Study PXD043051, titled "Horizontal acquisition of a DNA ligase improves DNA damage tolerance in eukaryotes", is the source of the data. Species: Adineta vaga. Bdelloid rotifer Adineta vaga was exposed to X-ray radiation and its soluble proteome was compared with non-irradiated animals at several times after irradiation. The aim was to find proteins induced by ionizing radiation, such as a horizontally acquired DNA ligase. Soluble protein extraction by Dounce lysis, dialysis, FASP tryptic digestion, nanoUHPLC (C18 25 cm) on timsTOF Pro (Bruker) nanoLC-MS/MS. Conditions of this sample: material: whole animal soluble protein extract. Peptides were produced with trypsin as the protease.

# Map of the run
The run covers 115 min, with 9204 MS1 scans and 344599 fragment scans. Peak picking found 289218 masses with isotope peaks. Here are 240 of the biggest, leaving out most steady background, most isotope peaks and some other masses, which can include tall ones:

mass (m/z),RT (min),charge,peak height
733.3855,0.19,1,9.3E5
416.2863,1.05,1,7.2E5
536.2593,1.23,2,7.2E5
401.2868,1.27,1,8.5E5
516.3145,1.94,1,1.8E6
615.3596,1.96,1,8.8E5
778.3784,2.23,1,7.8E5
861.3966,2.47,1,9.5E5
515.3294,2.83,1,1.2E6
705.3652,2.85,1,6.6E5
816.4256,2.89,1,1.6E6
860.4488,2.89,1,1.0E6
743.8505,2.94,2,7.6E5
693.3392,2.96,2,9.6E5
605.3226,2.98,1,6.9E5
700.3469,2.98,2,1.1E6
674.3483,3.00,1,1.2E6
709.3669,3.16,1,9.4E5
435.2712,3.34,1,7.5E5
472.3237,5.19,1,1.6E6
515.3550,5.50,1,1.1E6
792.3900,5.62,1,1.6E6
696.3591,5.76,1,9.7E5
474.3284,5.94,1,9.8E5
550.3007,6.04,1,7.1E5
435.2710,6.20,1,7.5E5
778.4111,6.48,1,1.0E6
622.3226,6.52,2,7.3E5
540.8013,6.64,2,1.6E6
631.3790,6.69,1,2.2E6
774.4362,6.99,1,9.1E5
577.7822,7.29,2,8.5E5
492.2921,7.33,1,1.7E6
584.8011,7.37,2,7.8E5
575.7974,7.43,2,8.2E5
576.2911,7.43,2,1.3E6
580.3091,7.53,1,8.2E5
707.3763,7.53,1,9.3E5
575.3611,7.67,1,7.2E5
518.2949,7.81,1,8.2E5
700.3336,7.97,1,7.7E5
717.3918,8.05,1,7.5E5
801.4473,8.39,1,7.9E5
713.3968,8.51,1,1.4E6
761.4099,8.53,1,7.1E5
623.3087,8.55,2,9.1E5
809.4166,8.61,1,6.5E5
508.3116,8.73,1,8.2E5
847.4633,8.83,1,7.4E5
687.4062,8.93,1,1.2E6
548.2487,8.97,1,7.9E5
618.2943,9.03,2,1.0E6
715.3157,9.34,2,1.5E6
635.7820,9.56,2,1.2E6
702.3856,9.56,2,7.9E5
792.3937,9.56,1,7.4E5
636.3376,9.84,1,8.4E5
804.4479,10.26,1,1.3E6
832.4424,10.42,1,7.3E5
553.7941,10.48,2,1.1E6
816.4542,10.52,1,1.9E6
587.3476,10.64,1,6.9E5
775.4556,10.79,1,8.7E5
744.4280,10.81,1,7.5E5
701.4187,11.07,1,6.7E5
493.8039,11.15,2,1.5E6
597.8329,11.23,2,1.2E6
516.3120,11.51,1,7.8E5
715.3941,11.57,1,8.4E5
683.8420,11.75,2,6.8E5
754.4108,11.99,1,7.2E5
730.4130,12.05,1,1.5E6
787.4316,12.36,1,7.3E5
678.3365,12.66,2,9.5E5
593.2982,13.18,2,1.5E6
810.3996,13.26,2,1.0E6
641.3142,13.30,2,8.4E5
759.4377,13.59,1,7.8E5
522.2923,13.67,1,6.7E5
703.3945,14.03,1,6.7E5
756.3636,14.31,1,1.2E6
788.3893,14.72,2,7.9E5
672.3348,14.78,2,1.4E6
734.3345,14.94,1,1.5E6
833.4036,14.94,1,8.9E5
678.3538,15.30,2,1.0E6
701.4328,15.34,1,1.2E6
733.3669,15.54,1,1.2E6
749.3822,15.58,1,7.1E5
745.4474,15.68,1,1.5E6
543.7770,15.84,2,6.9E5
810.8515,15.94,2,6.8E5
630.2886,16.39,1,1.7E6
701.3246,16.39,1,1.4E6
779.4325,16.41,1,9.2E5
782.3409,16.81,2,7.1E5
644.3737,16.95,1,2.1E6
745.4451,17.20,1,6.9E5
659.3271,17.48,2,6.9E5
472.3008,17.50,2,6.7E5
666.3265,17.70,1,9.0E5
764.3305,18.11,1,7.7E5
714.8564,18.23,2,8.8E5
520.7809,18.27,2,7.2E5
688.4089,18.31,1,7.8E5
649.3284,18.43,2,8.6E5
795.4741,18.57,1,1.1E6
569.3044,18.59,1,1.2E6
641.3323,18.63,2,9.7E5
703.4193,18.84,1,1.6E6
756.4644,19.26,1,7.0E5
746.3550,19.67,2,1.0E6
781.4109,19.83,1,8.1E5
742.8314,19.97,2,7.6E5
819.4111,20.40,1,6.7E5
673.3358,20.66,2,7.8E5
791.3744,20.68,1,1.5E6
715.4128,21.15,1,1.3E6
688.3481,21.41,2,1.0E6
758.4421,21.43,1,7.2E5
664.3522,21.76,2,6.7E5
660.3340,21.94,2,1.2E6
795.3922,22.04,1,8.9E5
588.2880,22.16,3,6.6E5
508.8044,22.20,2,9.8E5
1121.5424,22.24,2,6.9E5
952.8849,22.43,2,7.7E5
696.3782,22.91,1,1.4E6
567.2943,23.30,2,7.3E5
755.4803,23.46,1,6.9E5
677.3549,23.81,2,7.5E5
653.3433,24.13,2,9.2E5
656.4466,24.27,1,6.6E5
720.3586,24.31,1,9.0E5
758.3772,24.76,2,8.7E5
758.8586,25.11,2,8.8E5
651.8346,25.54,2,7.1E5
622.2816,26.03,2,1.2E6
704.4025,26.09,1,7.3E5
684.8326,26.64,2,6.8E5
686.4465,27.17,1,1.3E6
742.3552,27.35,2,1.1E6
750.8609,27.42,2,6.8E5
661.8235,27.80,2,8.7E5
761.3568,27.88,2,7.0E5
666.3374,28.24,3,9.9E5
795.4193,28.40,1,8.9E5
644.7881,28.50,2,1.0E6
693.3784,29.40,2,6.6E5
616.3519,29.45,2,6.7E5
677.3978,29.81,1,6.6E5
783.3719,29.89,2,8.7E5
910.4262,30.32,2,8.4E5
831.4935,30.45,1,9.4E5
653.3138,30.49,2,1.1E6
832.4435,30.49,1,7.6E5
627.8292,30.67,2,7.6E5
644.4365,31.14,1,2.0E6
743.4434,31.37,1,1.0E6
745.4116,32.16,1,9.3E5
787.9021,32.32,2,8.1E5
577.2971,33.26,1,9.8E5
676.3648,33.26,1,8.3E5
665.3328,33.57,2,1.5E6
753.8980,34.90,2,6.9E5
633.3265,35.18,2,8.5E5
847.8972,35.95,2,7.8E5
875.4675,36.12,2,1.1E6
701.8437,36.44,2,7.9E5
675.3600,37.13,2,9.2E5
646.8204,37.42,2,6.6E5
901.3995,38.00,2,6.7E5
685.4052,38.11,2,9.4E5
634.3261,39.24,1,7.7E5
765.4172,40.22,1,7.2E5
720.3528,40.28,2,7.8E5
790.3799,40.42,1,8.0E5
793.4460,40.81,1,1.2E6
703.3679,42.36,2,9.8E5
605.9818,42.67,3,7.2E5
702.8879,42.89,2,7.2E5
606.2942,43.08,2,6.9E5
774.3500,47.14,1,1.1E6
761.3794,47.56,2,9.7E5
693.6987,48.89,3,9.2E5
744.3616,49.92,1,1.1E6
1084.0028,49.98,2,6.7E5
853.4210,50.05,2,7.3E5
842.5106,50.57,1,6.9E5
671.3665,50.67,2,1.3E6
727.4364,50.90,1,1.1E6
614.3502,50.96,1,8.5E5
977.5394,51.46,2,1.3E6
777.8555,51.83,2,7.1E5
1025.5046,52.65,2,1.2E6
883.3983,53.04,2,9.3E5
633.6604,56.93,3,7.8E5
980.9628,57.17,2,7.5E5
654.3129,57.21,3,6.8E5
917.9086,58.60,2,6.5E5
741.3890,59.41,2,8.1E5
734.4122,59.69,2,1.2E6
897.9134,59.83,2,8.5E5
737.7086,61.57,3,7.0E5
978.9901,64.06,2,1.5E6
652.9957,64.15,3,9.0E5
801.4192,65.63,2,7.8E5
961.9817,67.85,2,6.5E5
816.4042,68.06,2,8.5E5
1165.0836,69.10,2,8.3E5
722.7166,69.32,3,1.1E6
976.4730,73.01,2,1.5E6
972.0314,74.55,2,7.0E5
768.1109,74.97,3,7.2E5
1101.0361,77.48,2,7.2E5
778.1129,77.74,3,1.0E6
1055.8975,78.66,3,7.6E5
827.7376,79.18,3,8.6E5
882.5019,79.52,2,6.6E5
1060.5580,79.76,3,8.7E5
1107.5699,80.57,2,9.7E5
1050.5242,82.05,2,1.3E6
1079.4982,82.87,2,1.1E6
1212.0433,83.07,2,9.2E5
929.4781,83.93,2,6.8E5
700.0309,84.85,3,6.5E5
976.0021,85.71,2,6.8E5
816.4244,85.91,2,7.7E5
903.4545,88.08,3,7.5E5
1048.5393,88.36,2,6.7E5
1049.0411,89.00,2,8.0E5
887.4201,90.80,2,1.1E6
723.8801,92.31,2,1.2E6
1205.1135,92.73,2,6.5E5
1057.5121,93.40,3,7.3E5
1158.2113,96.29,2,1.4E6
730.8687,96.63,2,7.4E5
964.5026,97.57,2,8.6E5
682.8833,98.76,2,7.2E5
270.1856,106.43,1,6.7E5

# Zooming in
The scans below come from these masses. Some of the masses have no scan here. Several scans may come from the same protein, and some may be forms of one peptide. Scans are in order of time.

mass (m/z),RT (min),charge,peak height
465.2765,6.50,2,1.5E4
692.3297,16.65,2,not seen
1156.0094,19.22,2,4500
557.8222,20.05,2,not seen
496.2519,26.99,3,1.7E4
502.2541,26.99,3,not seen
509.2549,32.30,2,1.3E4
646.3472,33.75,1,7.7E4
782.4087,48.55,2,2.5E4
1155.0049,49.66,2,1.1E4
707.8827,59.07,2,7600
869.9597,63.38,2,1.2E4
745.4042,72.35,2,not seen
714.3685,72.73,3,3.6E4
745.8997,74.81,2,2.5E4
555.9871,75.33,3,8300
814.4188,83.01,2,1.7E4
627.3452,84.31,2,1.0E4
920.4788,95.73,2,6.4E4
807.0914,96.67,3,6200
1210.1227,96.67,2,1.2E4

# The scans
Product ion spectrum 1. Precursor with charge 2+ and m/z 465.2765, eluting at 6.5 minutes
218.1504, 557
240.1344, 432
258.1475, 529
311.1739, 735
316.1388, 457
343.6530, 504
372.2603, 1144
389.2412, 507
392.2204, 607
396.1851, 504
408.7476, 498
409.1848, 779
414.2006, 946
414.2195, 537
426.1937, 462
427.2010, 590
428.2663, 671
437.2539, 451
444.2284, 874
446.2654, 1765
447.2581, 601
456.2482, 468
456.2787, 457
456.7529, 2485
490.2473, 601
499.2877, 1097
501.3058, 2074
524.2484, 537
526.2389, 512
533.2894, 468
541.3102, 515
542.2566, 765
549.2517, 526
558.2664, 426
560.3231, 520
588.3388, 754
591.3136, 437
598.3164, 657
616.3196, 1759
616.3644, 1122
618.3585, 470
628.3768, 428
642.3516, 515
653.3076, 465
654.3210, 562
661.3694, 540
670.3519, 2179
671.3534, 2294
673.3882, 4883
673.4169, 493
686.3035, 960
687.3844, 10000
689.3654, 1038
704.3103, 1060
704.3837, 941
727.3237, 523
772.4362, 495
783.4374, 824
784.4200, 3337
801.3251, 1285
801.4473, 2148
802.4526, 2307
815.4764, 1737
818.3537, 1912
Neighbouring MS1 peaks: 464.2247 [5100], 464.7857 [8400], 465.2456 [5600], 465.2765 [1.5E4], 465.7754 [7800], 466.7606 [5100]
ID: KQGGLGELK
Conf.: 99%
Labelled peaks: y3 at 389.24; y4 at 446.27; y6 at 616.36; y7 at 673.39; y8 at 801.45; b6 at 541.31; b7 at 670.35; b8 at 783.44; b8^2 at 392.22; y8-17 at 784.42; b2-17 at 240.13

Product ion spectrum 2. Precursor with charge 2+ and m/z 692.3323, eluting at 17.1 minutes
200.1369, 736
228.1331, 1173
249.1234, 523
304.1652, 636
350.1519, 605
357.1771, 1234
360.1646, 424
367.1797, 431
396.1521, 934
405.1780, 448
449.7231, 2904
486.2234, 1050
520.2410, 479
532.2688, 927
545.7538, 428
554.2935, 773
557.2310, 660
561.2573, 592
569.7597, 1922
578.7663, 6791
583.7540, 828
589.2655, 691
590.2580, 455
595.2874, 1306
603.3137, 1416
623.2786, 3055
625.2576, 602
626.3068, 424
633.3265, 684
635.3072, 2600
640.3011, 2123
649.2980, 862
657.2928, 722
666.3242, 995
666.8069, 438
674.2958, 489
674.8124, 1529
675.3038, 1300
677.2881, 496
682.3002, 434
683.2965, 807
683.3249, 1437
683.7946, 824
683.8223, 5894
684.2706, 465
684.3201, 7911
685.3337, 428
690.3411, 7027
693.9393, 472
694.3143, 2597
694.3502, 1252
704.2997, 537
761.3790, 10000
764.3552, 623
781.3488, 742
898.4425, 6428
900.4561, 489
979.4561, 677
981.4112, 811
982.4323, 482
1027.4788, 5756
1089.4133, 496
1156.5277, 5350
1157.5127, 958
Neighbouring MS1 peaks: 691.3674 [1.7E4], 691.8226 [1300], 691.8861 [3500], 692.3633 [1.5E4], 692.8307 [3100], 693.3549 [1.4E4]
ID: NIEEHASAEVER
Conf.: 99%
Labelled peaks: y2 at 304.17; y4 at 532.27; y5 at 603.31; y6 at 690.34; y7 at 761.38; y8 at 898.44; y8^2 at 449.72; y9 at 1027.48; y10 at 1156.53; y10^2 at 578.77; y11^2 at 635.31; b2 at 228.13; b3 at 357.18; b4 at 486.22; b5 at 623.28; b6 at 694.31; b7 at 781.35; y10-18^2 at 569.76; y11-18^2 at 626.31; b6-17 at 677.29; a2 at 200.14; a5 at 595.29; a6 at 666.32; parent-18^2 at 683.32; parent-17^2 at 683.82; int EEH at 396.15; parent-17^2 13C at 684.32

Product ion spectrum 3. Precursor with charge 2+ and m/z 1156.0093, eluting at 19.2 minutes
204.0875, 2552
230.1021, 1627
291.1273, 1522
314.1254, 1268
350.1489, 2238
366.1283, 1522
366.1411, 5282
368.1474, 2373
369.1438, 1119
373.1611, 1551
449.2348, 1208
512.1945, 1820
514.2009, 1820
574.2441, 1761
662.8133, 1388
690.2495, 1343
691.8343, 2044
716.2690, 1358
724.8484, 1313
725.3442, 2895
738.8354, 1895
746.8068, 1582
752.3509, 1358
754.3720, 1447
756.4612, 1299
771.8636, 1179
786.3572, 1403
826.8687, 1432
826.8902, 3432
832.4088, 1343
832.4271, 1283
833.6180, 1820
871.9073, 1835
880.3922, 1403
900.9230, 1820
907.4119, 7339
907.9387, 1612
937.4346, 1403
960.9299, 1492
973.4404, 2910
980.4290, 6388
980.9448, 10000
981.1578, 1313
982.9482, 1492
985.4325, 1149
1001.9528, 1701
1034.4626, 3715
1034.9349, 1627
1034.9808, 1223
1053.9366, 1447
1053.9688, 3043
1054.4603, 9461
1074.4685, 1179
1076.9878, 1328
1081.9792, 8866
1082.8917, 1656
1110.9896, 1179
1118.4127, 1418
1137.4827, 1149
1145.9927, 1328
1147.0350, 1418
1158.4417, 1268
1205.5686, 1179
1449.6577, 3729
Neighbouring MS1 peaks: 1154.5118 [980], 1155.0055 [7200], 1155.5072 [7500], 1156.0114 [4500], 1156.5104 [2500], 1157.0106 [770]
ID: not identified

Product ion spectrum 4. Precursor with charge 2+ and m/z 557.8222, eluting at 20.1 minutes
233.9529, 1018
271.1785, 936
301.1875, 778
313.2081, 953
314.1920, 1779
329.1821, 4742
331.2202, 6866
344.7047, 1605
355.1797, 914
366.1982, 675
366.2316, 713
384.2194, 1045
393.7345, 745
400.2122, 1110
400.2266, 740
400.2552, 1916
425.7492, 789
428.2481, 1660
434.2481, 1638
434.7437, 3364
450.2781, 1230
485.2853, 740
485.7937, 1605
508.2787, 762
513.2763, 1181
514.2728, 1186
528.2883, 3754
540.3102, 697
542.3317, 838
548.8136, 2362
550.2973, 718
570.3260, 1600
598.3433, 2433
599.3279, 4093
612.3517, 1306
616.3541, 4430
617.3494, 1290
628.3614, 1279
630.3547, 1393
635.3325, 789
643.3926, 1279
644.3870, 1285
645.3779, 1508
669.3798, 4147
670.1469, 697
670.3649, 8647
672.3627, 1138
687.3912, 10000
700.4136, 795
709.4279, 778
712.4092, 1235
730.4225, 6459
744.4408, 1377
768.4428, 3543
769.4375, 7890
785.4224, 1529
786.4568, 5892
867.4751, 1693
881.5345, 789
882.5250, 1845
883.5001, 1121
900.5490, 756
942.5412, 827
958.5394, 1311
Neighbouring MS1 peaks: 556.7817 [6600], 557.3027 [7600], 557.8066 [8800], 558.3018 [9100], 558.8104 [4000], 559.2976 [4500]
ID: GSALVAAVDRR
Conf.: 99%
Labelled peaks: y2 at 331.22; y5 at 616.35; y6 at 687.39; y7 at 786.46; y7^2 at 393.73; y8^2 at 450.28; y9^2 at 485.79; b4 at 329.18; b5 at 428.25; b7 at 570.33; y2-18 at 313.21; y2-17 at 314.19; y4-17 at 528.29; y5-18 at 598.34; y5-17 at 599.33; y6-17 at 670.36; y7-18 at 768.44; y7-17 at 769.44; y8-18 at 881.53; y8-17 at 882.53; a4 at 301.19; a5 at 400.26; a7 at 542.33; parent-18^2 at 548.81

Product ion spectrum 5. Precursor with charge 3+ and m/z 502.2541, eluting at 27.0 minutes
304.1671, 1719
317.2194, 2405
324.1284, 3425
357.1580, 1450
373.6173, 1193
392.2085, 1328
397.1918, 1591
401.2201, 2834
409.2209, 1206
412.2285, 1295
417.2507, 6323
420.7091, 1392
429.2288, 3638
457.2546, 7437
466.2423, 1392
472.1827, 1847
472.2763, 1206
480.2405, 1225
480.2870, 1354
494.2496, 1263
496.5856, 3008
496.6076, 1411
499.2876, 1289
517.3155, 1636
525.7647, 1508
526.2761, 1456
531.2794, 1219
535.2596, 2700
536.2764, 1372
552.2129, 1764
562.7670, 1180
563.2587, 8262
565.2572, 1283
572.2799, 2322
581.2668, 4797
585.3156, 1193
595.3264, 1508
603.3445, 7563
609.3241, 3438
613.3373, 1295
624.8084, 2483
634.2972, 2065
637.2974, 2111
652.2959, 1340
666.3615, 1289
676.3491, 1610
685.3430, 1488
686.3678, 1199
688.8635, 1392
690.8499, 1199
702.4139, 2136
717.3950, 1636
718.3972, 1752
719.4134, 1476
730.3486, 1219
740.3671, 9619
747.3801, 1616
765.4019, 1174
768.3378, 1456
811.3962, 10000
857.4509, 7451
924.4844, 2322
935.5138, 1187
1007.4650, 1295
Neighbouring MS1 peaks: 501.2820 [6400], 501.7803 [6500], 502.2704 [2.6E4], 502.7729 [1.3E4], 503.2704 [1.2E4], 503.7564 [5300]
ID: EKGEHLAMEYGIK
Conf.: 99%
Labelled peaks: y3 at 317.22; y4 at 480.29; y5 at 609.32; y6 at 740.37; y7 at 811.40; y8 at 924.48; y9^2 at 531.28; b5 at 581.27; b7 at 765.40; y7-18^2 at 397.19; b5-18 at 563.26; b6-18 at 676.35; b7-18 at 747.38; b9-18 at 1007.47; parent-17^3 at 496.59; int GEH at 324.13

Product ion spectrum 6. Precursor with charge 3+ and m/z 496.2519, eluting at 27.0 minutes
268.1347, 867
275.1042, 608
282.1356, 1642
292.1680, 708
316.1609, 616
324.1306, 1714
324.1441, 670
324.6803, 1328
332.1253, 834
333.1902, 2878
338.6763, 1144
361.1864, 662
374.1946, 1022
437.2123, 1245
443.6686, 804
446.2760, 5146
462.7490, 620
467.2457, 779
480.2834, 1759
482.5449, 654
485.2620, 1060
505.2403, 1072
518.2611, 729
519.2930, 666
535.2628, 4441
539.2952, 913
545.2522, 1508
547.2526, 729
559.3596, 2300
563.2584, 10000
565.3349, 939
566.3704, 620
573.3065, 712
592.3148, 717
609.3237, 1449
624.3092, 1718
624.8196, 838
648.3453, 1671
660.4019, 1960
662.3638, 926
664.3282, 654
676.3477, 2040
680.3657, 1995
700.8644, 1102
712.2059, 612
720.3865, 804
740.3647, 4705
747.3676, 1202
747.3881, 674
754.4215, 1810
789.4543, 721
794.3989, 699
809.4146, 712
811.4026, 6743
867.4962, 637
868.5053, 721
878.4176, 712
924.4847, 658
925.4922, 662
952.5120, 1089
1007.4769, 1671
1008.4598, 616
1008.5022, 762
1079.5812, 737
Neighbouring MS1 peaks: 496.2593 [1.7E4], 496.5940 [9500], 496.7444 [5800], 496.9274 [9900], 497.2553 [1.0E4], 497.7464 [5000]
Compared with scan 5, this peptide measures about 18.01 Da lighter. Recurring here: that scan's y4, y5, y6, y7 and y8. Moved by the same mass: scan 5's b5 to 563.26, b7 to 747.39.
ID: [Glu->pyro-Glu]-EKGEHLAMEYGIK
Conf.: 70%
Labelled peaks: y4 at 480.28; y5 at 609.32; y6 at 740.36; y7 at 811.40; y8 at 924.48; y8^2 at 462.75; y11^2 at 624.31; b5 at 563.26; b5^2 at 282.14; b6 at 676.35; b6^2 at 338.68; b7 at 747.39; b7^2 at 374.19; b8 at 878.42; b9 at 1007.48; b5-18 at 545.25; a5 at 535.26; a6 at 648.35; int GEH at 324.13; int GEHL at 437.21; y8 13C at 925.49

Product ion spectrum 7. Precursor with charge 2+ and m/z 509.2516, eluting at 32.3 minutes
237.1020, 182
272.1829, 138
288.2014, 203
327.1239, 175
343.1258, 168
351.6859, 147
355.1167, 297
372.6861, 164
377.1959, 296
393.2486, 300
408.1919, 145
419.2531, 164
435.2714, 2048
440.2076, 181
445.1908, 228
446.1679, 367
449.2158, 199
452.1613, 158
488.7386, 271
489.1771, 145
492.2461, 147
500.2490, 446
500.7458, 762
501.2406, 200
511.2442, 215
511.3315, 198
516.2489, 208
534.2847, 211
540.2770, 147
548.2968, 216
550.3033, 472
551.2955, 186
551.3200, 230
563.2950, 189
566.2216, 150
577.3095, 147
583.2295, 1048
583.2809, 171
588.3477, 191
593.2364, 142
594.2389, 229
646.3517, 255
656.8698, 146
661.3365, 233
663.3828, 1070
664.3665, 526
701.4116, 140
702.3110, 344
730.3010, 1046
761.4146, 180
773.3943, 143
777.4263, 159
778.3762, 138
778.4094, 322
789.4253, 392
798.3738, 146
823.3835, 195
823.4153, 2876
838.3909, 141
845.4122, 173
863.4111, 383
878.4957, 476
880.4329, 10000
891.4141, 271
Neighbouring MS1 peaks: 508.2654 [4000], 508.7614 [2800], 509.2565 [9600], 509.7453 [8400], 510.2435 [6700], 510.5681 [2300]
ID: HGC[Carbamidomethyl]LDFIR
Conf.: 99%
Labelled peaks: y2 at 288.20; y3 at 435.27; y4 at 550.30; y5 at 663.38; y6 at 823.42; y7 at 880.43; b3 at 355.12; b5 at 583.23; b6 at 730.30; y5-17 at 646.35; y7-17 at 863.41; a3 at 327.12; parent-18^2 at 500.25; parent-17^2 at 500.75; int GC[Carbamidomethyl]LD at 446.17

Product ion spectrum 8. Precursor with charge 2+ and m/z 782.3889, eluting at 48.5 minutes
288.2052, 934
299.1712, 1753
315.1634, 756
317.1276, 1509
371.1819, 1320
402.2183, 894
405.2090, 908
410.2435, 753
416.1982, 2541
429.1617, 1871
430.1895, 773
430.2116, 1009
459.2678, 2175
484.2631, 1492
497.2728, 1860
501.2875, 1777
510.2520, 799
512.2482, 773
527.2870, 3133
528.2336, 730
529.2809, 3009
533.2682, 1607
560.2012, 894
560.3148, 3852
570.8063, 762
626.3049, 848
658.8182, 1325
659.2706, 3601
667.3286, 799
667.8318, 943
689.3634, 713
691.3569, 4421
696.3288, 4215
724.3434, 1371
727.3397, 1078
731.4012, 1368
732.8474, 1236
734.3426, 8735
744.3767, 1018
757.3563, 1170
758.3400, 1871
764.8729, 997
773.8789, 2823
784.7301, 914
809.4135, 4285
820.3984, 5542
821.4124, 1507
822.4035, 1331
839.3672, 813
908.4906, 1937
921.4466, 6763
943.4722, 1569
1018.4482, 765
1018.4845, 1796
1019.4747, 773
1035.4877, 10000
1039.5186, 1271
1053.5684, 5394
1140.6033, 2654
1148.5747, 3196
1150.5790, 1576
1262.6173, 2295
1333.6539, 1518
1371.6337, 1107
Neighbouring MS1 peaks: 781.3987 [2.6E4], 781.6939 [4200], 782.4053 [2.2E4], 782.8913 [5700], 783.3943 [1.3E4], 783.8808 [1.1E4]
ID: VMANLNTEMTNGLR
Conf.: 99%
Labelled peaks: y2 at 288.21; y4 at 459.27; y5 at 560.31; y6 at 691.36; y7 at 820.40; y8 at 921.45; y9 at 1035.49; y10 at 1148.57; y11 at 1262.62; y12 at 1333.65; y12^2 at 667.33; y13^2 at 732.85; b4 at 416.20; b5 at 529.28; b7 at 744.38; y12-17^2 at 658.82; y13-17^2 at 724.34; b7-17 at 727.34; b13-18 at 1371.63; a5 at 501.29; parent-17^2 at 773.88; int ANL at 299.17; int MAN at 317.13; int MANL at 430.21; y12^2 13C at 667.83

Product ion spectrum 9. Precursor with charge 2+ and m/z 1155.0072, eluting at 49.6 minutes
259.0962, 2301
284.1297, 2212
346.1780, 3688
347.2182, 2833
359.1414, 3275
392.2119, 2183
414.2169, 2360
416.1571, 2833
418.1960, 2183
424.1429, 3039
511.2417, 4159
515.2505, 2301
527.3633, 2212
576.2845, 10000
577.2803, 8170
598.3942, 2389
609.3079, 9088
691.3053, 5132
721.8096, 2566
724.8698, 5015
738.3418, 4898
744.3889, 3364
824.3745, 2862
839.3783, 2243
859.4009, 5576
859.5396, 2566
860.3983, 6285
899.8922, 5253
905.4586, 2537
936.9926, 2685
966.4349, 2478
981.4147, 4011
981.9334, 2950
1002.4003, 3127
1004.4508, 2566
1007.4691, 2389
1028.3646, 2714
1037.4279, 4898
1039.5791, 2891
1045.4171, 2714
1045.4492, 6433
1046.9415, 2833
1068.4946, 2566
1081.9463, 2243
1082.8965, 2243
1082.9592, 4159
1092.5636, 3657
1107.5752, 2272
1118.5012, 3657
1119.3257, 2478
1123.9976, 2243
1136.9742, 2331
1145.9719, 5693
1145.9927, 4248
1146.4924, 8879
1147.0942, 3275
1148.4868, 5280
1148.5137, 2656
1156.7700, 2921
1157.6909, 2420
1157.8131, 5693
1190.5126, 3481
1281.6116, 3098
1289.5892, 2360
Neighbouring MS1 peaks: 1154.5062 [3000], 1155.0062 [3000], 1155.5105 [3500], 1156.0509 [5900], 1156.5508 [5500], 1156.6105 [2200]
ID: AFQYVEQ[Deamidated]HGEVC[Carbamidomethyl]PADWNEK at M+1
Conf.: 45%
Labelled peaks: y4 at 576.28; y5 at 691.31; y7 at 859.40; y9 at 1118.50; y15^2 at 899.89; y16^2 at 981.41; y17^2 at 1045.45; b5 at 609.31; b6 at 738.34; b8 at 1004.45; b10 at 1190.51; b11 at 1289.59; y8-17 at 1002.40; parent-17^2 at 1145.99; int DWN at 416.16; y7 13C at 860.40; parent-17^2 13C at 1146.49

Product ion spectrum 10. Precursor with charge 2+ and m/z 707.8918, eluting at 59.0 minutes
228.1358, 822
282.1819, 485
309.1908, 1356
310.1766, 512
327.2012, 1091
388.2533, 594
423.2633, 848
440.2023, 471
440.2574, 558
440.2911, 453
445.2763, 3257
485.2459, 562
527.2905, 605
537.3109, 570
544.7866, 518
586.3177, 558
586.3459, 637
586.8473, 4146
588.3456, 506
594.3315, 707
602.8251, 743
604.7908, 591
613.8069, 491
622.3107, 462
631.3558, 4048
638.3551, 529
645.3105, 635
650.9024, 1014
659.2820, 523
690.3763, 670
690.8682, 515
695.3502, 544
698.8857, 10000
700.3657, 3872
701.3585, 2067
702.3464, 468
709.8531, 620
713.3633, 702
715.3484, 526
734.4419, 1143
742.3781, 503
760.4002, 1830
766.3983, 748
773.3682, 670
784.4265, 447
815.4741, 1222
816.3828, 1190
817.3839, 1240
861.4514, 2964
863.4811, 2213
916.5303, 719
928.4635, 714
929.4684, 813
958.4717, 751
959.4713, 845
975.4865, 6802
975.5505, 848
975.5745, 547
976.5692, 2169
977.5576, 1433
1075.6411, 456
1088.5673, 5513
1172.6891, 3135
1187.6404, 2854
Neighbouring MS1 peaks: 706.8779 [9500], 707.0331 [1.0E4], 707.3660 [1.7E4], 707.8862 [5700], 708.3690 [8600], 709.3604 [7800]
ID: QVVINTEWGALGK
Conf.: 99%
Labelled peaks: y4 at 388.25; y5 at 445.28; y6 at 631.36; y7 at 760.40; y8 at 861.45; y9 at 975.49; y10 at 1088.57; y10^2 at 544.79; y11 at 1187.64; y11^2 at 594.33; b2 at 228.14; b3 at 327.20; b4 at 440.29; b7 at 784.43; y7-18 at 742.38; y9-17 at 958.47; b3-18 at 309.19; b3-17 at 310.18; b4-17 at 423.26; b5-17 at 537.31; b6-17 at 638.36; b7-18 at 766.40; parent-18^2 at 698.89; y9-17 13C at 959.47

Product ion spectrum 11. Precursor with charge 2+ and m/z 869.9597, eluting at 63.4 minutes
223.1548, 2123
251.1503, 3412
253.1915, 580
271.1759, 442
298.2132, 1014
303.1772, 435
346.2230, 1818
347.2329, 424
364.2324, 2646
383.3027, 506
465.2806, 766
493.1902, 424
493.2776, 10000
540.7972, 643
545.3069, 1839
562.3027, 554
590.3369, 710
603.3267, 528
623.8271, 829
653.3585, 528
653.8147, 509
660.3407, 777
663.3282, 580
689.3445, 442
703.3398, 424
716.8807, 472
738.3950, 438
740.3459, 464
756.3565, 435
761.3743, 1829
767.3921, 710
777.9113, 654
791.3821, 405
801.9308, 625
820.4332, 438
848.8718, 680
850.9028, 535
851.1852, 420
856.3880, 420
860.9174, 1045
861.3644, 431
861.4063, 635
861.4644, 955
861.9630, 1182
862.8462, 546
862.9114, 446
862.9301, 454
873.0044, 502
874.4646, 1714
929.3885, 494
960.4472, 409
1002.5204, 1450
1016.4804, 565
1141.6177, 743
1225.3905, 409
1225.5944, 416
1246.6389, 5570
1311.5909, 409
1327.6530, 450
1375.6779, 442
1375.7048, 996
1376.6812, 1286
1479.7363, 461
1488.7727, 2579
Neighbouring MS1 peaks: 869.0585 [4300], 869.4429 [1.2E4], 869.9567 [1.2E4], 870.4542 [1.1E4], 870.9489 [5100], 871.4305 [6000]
ID: HILEPFQLTDEQLR
Conf.: 99%
Labelled peaks: y4 at 545.31; y5 at 660.34; y6 at 761.37; y7 at 874.46; y8 at 1002.52; y10 at 1246.64; y10^2 at 623.83; y11 at 1375.68; y12 at 1488.77; b2 at 251.15; b3 at 364.23; b4 at 493.28; b5 at 590.34; y2-17 at 271.18; b3-18 at 346.22; b11-17^2 at 653.81; a2 at 223.15; a4 at 465.28

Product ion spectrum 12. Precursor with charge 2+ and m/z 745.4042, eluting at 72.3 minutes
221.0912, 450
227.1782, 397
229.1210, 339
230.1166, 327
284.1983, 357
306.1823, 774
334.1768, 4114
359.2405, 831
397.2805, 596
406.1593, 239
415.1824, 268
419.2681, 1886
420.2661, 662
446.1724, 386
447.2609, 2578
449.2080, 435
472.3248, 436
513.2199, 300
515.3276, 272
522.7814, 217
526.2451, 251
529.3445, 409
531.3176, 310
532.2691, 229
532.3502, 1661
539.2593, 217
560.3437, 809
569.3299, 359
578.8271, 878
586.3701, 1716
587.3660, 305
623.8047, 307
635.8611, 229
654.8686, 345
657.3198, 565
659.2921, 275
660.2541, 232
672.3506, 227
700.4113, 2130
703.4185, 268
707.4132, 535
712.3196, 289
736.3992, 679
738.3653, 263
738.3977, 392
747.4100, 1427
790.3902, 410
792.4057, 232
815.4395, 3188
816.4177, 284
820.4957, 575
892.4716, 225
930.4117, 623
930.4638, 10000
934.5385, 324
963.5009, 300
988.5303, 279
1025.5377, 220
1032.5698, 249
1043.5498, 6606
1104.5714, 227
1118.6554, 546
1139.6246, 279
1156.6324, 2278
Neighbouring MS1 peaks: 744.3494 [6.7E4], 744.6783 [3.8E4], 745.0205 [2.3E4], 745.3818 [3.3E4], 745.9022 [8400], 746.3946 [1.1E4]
ID: YGLVIEDNGGIALR
Conf.: 50%
Other contenders: YGVLIEDNGGIALR (25%)
The order of two neighbouring residues is in doubt.
Labelled peaks (top candidate): y3 at 359.24; y4 at 472.32; y5 at 529.34; y6 at 586.37; y7 at 700.41; y8 at 815.44; y11 at 1156.63; y11^2 at 578.83; b2 at 221.09; b3 at 334.18; b7 at 790.39; y13-18^2 at 654.87; a3 at 306.18; parent-18^2 at 736.40

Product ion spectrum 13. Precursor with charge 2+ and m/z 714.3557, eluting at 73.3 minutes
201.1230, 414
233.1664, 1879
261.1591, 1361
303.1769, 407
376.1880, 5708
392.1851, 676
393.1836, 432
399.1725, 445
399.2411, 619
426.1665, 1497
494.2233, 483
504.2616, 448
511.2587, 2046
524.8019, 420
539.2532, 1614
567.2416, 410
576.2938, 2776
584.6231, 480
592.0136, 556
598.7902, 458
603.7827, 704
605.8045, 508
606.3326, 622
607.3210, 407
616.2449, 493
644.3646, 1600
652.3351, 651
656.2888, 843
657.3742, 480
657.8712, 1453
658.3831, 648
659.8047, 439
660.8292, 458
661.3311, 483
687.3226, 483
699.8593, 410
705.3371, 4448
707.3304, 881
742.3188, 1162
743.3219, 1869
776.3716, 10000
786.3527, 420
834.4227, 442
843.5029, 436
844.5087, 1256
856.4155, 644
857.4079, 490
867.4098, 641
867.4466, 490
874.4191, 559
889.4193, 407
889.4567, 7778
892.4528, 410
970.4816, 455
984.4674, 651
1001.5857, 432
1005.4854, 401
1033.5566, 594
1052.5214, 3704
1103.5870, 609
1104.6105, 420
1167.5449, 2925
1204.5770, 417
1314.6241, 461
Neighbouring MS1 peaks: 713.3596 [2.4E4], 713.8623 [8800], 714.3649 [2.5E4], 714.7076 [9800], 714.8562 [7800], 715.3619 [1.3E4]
ID: LFDYIAEC[Carbamidomethyl]LQR
Conf.: 99%
Labelled peaks: y2 at 303.18; y4 at 576.29; y5 at 705.34; y6 at 776.37; y7 at 889.46; y8 at 1052.52; y9 at 1167.54; y10 at 1314.62; b2 at 261.16; b3 at 376.19; b4 at 539.25; b5 at 652.34; y3-17 at 399.24; y5-18 at 687.32; a2 at 233.17; a4 at 511.26; int DYI at 392.19; int FDY at 426.17

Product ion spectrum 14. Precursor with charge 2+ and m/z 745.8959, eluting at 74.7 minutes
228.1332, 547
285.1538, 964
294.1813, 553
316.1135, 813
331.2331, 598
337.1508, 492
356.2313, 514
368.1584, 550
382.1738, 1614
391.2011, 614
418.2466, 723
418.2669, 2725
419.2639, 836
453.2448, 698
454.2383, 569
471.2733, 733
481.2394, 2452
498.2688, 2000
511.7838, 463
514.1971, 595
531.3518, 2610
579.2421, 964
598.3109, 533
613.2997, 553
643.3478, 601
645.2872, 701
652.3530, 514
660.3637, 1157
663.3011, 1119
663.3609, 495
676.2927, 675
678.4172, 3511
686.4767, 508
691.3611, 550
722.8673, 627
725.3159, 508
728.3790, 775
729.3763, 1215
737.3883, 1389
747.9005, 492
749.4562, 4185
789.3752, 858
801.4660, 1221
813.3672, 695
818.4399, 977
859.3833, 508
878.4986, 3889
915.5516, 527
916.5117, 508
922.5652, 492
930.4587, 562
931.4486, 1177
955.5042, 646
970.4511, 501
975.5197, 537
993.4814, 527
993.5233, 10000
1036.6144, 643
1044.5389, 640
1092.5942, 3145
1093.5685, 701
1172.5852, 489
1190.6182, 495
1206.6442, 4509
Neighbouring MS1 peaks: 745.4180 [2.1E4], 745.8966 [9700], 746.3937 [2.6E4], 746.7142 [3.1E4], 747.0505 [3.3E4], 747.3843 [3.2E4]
ID: GNINVDEAFLSLAK
Conf.: 90%
Other contenders: GNINVEDAFLSLAK (5%)
The fragments do not clearly separate these candidates.
Labelled peaks (top candidate): y3 at 331.23; y4 at 418.27; y5 at 531.35; y6 at 678.42; y7 at 749.46; y8 at 878.50; y9 at 993.52; y10 at 1092.59; y11 at 1206.64; y12^2 at 660.36; b3 at 285.15; b5 at 498.27; b6 at 613.30; b8 at 813.37; y9-18 at 975.52; b4-17 at 382.17; b5-17 at 481.24; b7-17 at 725.32; parent-17^2 at 737.39; int NI at 228.13; int DEA at 316.11

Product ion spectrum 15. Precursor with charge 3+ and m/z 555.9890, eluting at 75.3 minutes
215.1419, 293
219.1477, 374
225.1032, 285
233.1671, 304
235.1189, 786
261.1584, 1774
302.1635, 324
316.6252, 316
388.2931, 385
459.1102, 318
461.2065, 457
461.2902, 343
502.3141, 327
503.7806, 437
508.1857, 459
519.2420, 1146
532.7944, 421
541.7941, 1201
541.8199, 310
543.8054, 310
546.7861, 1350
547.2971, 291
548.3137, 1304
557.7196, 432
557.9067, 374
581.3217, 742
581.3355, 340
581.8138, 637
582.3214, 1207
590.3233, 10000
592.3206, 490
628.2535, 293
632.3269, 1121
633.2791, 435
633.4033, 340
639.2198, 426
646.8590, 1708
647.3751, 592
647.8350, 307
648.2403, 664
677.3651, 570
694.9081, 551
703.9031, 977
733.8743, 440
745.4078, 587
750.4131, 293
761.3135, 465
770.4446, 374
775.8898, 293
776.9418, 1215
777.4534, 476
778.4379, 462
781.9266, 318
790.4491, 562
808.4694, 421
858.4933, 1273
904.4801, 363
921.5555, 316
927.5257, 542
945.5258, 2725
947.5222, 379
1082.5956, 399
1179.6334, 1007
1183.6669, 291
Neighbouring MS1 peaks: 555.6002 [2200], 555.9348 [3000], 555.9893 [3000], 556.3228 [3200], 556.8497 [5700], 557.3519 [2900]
ID: IFLIPHSLLLGEGEK
Conf.: 99%
Labelled peaks: y5 at 519.24; y6 at 632.33; y7 at 745.41; y8 at 858.49; y9 at 945.53; y10 at 1082.60; y10^2 at 541.79; y11 at 1179.63; y11^2 at 590.32; y12^2 at 646.86; y14^2 at 776.94; b2 at 261.16; b7 at 808.47; b8 at 921.56; b8^2 at 461.29; y9-18 at 927.53; y10-18^2 at 532.79; y11-18^2 at 581.32; y11-17^2 at 581.81; b7-18 at 790.45; a2 at 233.17; int PH at 235.12

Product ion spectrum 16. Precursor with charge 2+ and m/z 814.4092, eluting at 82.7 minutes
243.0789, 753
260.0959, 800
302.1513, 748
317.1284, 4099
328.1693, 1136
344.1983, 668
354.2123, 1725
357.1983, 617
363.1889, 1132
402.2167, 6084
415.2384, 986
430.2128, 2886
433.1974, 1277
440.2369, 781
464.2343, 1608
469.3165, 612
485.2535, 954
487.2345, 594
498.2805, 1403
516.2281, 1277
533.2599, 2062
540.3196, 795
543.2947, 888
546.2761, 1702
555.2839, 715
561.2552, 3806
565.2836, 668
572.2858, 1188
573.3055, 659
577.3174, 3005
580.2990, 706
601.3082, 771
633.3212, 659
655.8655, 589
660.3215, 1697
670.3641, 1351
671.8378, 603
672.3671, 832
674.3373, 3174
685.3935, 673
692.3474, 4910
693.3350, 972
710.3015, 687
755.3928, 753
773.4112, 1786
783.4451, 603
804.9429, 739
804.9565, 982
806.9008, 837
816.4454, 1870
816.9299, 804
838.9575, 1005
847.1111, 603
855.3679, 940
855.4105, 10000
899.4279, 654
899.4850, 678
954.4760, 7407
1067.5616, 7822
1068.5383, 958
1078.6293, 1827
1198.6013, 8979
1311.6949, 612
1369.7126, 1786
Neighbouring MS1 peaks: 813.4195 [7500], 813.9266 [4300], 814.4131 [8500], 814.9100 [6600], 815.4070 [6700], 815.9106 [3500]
ID: GAMGIMLVYDITSEK
Conf.: 99%
Labelled peaks: y3 at 363.19; y4 at 464.23; y5 at 577.32; y6 at 692.35; y7 at 855.41; y8 at 954.48; y9 at 1067.56; y10 at 1198.60; y11 at 1311.69; b4 at 317.13; b5 at 430.21; b6 at 561.26; b7 at 674.34; b8 at 773.41; b8-18 at 755.39; a5 at 402.22; a6 at 533.26; int MGI at 302.15; int MLV at 344.20; int GIML at 415.24; int MGIM at 433.20

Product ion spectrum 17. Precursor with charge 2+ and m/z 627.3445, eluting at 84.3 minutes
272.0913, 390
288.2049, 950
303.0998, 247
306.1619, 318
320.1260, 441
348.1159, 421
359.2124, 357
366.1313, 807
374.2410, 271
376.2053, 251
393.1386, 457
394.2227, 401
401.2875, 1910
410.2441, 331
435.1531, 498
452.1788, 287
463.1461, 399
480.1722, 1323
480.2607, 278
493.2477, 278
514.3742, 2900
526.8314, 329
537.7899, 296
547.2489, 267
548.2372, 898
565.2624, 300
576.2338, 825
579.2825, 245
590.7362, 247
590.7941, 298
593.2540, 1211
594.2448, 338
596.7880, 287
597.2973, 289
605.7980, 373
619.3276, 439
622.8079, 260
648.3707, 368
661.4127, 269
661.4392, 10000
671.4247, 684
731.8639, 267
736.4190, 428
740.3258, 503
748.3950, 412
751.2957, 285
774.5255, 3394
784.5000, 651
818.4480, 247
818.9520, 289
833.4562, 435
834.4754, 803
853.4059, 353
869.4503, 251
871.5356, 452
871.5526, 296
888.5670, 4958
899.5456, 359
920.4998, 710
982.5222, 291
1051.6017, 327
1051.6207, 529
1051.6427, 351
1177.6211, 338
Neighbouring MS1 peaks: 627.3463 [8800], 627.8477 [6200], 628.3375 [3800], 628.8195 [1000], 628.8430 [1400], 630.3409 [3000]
ID: SDYNIFLILR
Conf.: 99%
Labelled peaks: y2 at 288.20; y3 at 401.29; y4 at 514.37; y5 at 661.44; y6 at 774.53; y7 at 888.57; y8 at 1051.62; b3 at 366.13; b4 at 480.17; b5 at 593.25; b6 at 740.33; b7 at 853.41; y7-17 at 871.54; b3-18 at 348.12; b4-17 at 463.15; b5-17 at 576.23; a4 at 452.18; a5 at 565.26; int IFL at 374.24; int DYN at 393.14

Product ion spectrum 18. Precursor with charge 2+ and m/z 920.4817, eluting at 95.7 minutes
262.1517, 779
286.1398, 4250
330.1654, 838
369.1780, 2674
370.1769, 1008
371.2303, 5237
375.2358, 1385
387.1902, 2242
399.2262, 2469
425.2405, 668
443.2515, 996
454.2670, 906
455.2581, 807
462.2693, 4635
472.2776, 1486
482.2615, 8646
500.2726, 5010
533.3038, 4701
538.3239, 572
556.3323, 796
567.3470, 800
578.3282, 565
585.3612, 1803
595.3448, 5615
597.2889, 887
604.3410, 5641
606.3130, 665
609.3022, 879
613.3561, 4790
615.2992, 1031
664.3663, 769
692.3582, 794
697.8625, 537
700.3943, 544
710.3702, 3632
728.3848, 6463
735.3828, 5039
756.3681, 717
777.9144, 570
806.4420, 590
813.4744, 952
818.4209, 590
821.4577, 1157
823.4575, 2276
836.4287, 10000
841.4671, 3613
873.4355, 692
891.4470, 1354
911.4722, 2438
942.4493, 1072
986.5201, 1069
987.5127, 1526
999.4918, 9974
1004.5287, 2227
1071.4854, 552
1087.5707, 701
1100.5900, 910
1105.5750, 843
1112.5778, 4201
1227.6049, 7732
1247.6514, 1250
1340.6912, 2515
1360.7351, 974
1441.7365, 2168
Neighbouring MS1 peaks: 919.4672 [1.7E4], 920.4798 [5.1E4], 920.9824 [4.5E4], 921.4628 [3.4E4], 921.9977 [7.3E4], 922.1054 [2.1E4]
ID: KIEEINPTPTPSSALSR
Conf.: 50%
Other contenders: LEKELADM[Oxidation]DIYSRLK (5%)
The fragments do not clearly separate these candidates.
Labelled peaks (top candidate): y2 at 262.15; y3 at 375.24; y5 at 533.30; y14^2 at 735.38; b3 at 371.23; b4 at 500.27; b5 at 613.36; b13^2 at 697.86; b4-18 at 482.26; b5-18 at 595.34; b6-17 at 710.37; b7-18 at 806.44; a4 at 472.28; a5 at 585.36; int TPS at 286.14

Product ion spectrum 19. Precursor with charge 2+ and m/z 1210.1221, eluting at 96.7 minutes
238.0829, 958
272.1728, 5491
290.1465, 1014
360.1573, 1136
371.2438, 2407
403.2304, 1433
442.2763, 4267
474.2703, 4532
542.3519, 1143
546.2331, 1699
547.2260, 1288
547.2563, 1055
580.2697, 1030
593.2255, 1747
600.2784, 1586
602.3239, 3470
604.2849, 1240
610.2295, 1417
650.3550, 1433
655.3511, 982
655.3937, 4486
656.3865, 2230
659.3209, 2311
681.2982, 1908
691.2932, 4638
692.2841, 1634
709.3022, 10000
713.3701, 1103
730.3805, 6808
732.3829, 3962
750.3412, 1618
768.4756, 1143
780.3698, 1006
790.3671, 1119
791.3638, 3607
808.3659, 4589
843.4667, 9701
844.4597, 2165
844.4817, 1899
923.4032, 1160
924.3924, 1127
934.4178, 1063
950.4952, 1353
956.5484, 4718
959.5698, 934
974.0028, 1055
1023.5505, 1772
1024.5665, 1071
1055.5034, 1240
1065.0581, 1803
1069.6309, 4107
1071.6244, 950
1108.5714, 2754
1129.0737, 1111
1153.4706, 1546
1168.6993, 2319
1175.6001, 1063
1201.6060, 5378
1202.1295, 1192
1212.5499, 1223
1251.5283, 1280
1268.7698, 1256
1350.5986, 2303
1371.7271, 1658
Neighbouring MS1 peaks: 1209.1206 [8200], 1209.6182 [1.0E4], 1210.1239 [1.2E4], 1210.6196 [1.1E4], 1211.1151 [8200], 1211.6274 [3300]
ID: GFSC[Carbamidomethyl]TGVVDNDVVLLLQQAIDR
Conf.: 99%
Labelled peaks: y2 at 290.15; y3 at 403.23; y4 at 474.27; y5 at 602.32; y6 at 730.38; y7 at 843.47; y8 at 956.55; y9 at 1069.63; y10 at 1168.70; b6 at 610.23; b7 at 709.30; b8 at 808.37; b9 at 923.40; b12 at 1251.53; b13 at 1350.60; y6-17 at 713.37; b7-18 at 691.29; b8-18 at 790.37; a7 at 681.30; a8 at 780.37; parent-17^2 at 1201.61

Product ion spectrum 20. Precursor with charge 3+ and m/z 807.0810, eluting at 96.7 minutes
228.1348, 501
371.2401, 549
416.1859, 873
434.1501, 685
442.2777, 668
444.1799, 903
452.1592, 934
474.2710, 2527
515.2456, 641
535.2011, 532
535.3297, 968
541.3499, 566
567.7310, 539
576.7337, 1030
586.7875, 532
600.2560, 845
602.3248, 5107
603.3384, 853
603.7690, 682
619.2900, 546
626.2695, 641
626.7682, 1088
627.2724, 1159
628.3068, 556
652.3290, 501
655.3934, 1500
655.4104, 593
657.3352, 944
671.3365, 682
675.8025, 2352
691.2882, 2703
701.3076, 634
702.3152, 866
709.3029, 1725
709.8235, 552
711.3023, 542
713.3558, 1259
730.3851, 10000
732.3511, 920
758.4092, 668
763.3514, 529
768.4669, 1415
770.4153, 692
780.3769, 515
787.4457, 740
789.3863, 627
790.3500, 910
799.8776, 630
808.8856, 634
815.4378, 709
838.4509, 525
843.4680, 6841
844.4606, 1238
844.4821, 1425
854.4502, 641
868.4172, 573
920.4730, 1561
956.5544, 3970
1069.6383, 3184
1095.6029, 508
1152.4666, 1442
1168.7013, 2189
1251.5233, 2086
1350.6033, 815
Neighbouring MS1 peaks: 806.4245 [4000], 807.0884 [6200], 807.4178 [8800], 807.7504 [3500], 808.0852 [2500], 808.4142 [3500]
The same neutral mass as scan 19, in a different charge state and at about the same time. Shared peaks include scan 19's b13, y4, y5, y6, y7, y8, y9 and y10.
ID: GFSC[Carbamidomethyl]TGVVDNDVVLLLQQAIDR
Conf.: 90%
Labelled peaks: y4 at 474.27; y5 at 602.32; y6 at 730.39; y7 at 843.47; y8 at 956.55; y9 at 1069.64; y9^2 at 535.33; y10 at 1168.70; b4 at 452.16; b7 at 709.30; b11 at 1152.47; b12 at 1251.52; b13 at 1350.60; y6-17 at 713.36; b4-18 at 434.15; b5-18 at 535.20; b7-18 at 691.29; b8-18 at 790.35

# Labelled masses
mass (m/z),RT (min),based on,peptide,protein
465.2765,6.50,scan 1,KQGGLGELK,Thioredoxin peroxidase (A0A813Q1S6)
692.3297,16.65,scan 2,NIEEHASAEVER,Ras-related protein Rab-13 (A0A815UMU8)
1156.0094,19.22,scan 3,not assigned,-
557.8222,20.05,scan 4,GSALVAAVDRR,Phosphotransferase (A0A814MTY8)
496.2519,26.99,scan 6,[Glu->pyro-Glu]-EKGEHLAMEYGIK (uncertain),"Ras-related protein Rab-13 (A0A815UMU8), if the peptide is right"
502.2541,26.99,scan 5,EKGEHLAMEYGIK,Ras-related protein Rab-13 (A0A815UMU8)
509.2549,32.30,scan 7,HGC[Carbamidomethyl]LDFIR,Phosphotransferase (A0A814MTY8)
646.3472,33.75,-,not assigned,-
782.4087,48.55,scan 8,VMANLNTEMTNGLR,Phosphotransferase (A0A814MTY8)
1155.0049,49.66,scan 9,AFQYVEQ[Deamidated]HGEVC[Carbamidomethyl]PADWNEK at M+1 (only a guess),"Thioredoxin peroxidase (A0A813Q1S6), if the peptide is right"
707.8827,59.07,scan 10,QVVINTEWGALGK,a variant or close relative of Phosphotransferase (A0A814MTY8)
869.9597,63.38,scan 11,HILEPFQLTDEQLR,Phosphotransferase (A0A814MTY8)
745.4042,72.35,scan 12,YGLVIEDNGGIALR (uncertain),-
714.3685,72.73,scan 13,LFDYIAEC[Carbamidomethyl]LQR,Phosphotransferase (A0A814MTY8)
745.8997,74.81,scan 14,GNINVDEAFLSLAK,Ras-related protein Rab-13 (A0A815UMU8)
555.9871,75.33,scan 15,IFLIPHSLLLGEGEK,a variant or close relative of Phosphotransferase (A0A814MTY8)
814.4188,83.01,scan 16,GAMGIMLVYDITSEK,Ras-related protein Rab-13 (A0A815UMU8)
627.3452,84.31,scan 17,SDYNIFLILR,Phosphotransferase (A0A814MTY8)
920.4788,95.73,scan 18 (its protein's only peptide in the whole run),KIEEINPTPTPSSALSR (only a guess),"Uncharacterized protein (A0A814SN65), if the peptide is right (rests on one peptide)"
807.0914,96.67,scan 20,GFSC[Carbamidomethyl]TGVVDNDVVLLLQQAIDR,a variant or close relative of Phosphotransferase (A0A814MTY8)
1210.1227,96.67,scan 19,GFSC[Carbamidomethyl]TGVVDNDVVLLLQQAIDR,a variant or close relative of Phosphotransferase (A0A814MTY8)

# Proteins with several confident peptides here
- Scans 2, 5, 14 and 16: 4 peptides of Ras-related protein Rab-13 (XAT740_LOCUS40865, A0A815UMU8, Adineta ricciae). These scans cover residues 98-112, 123-134, 152-164 and 172-185 of its 230 residues. Scan 6 may belong here too.
- Scans 4, 7, 8, 10, 11, 13, 15, 17, 19 and 20: 9 peptides of Phosphotransferase (EDS130_LOCUS19060, A0A814MTY8, Adineta ricciae) or of its close relatives.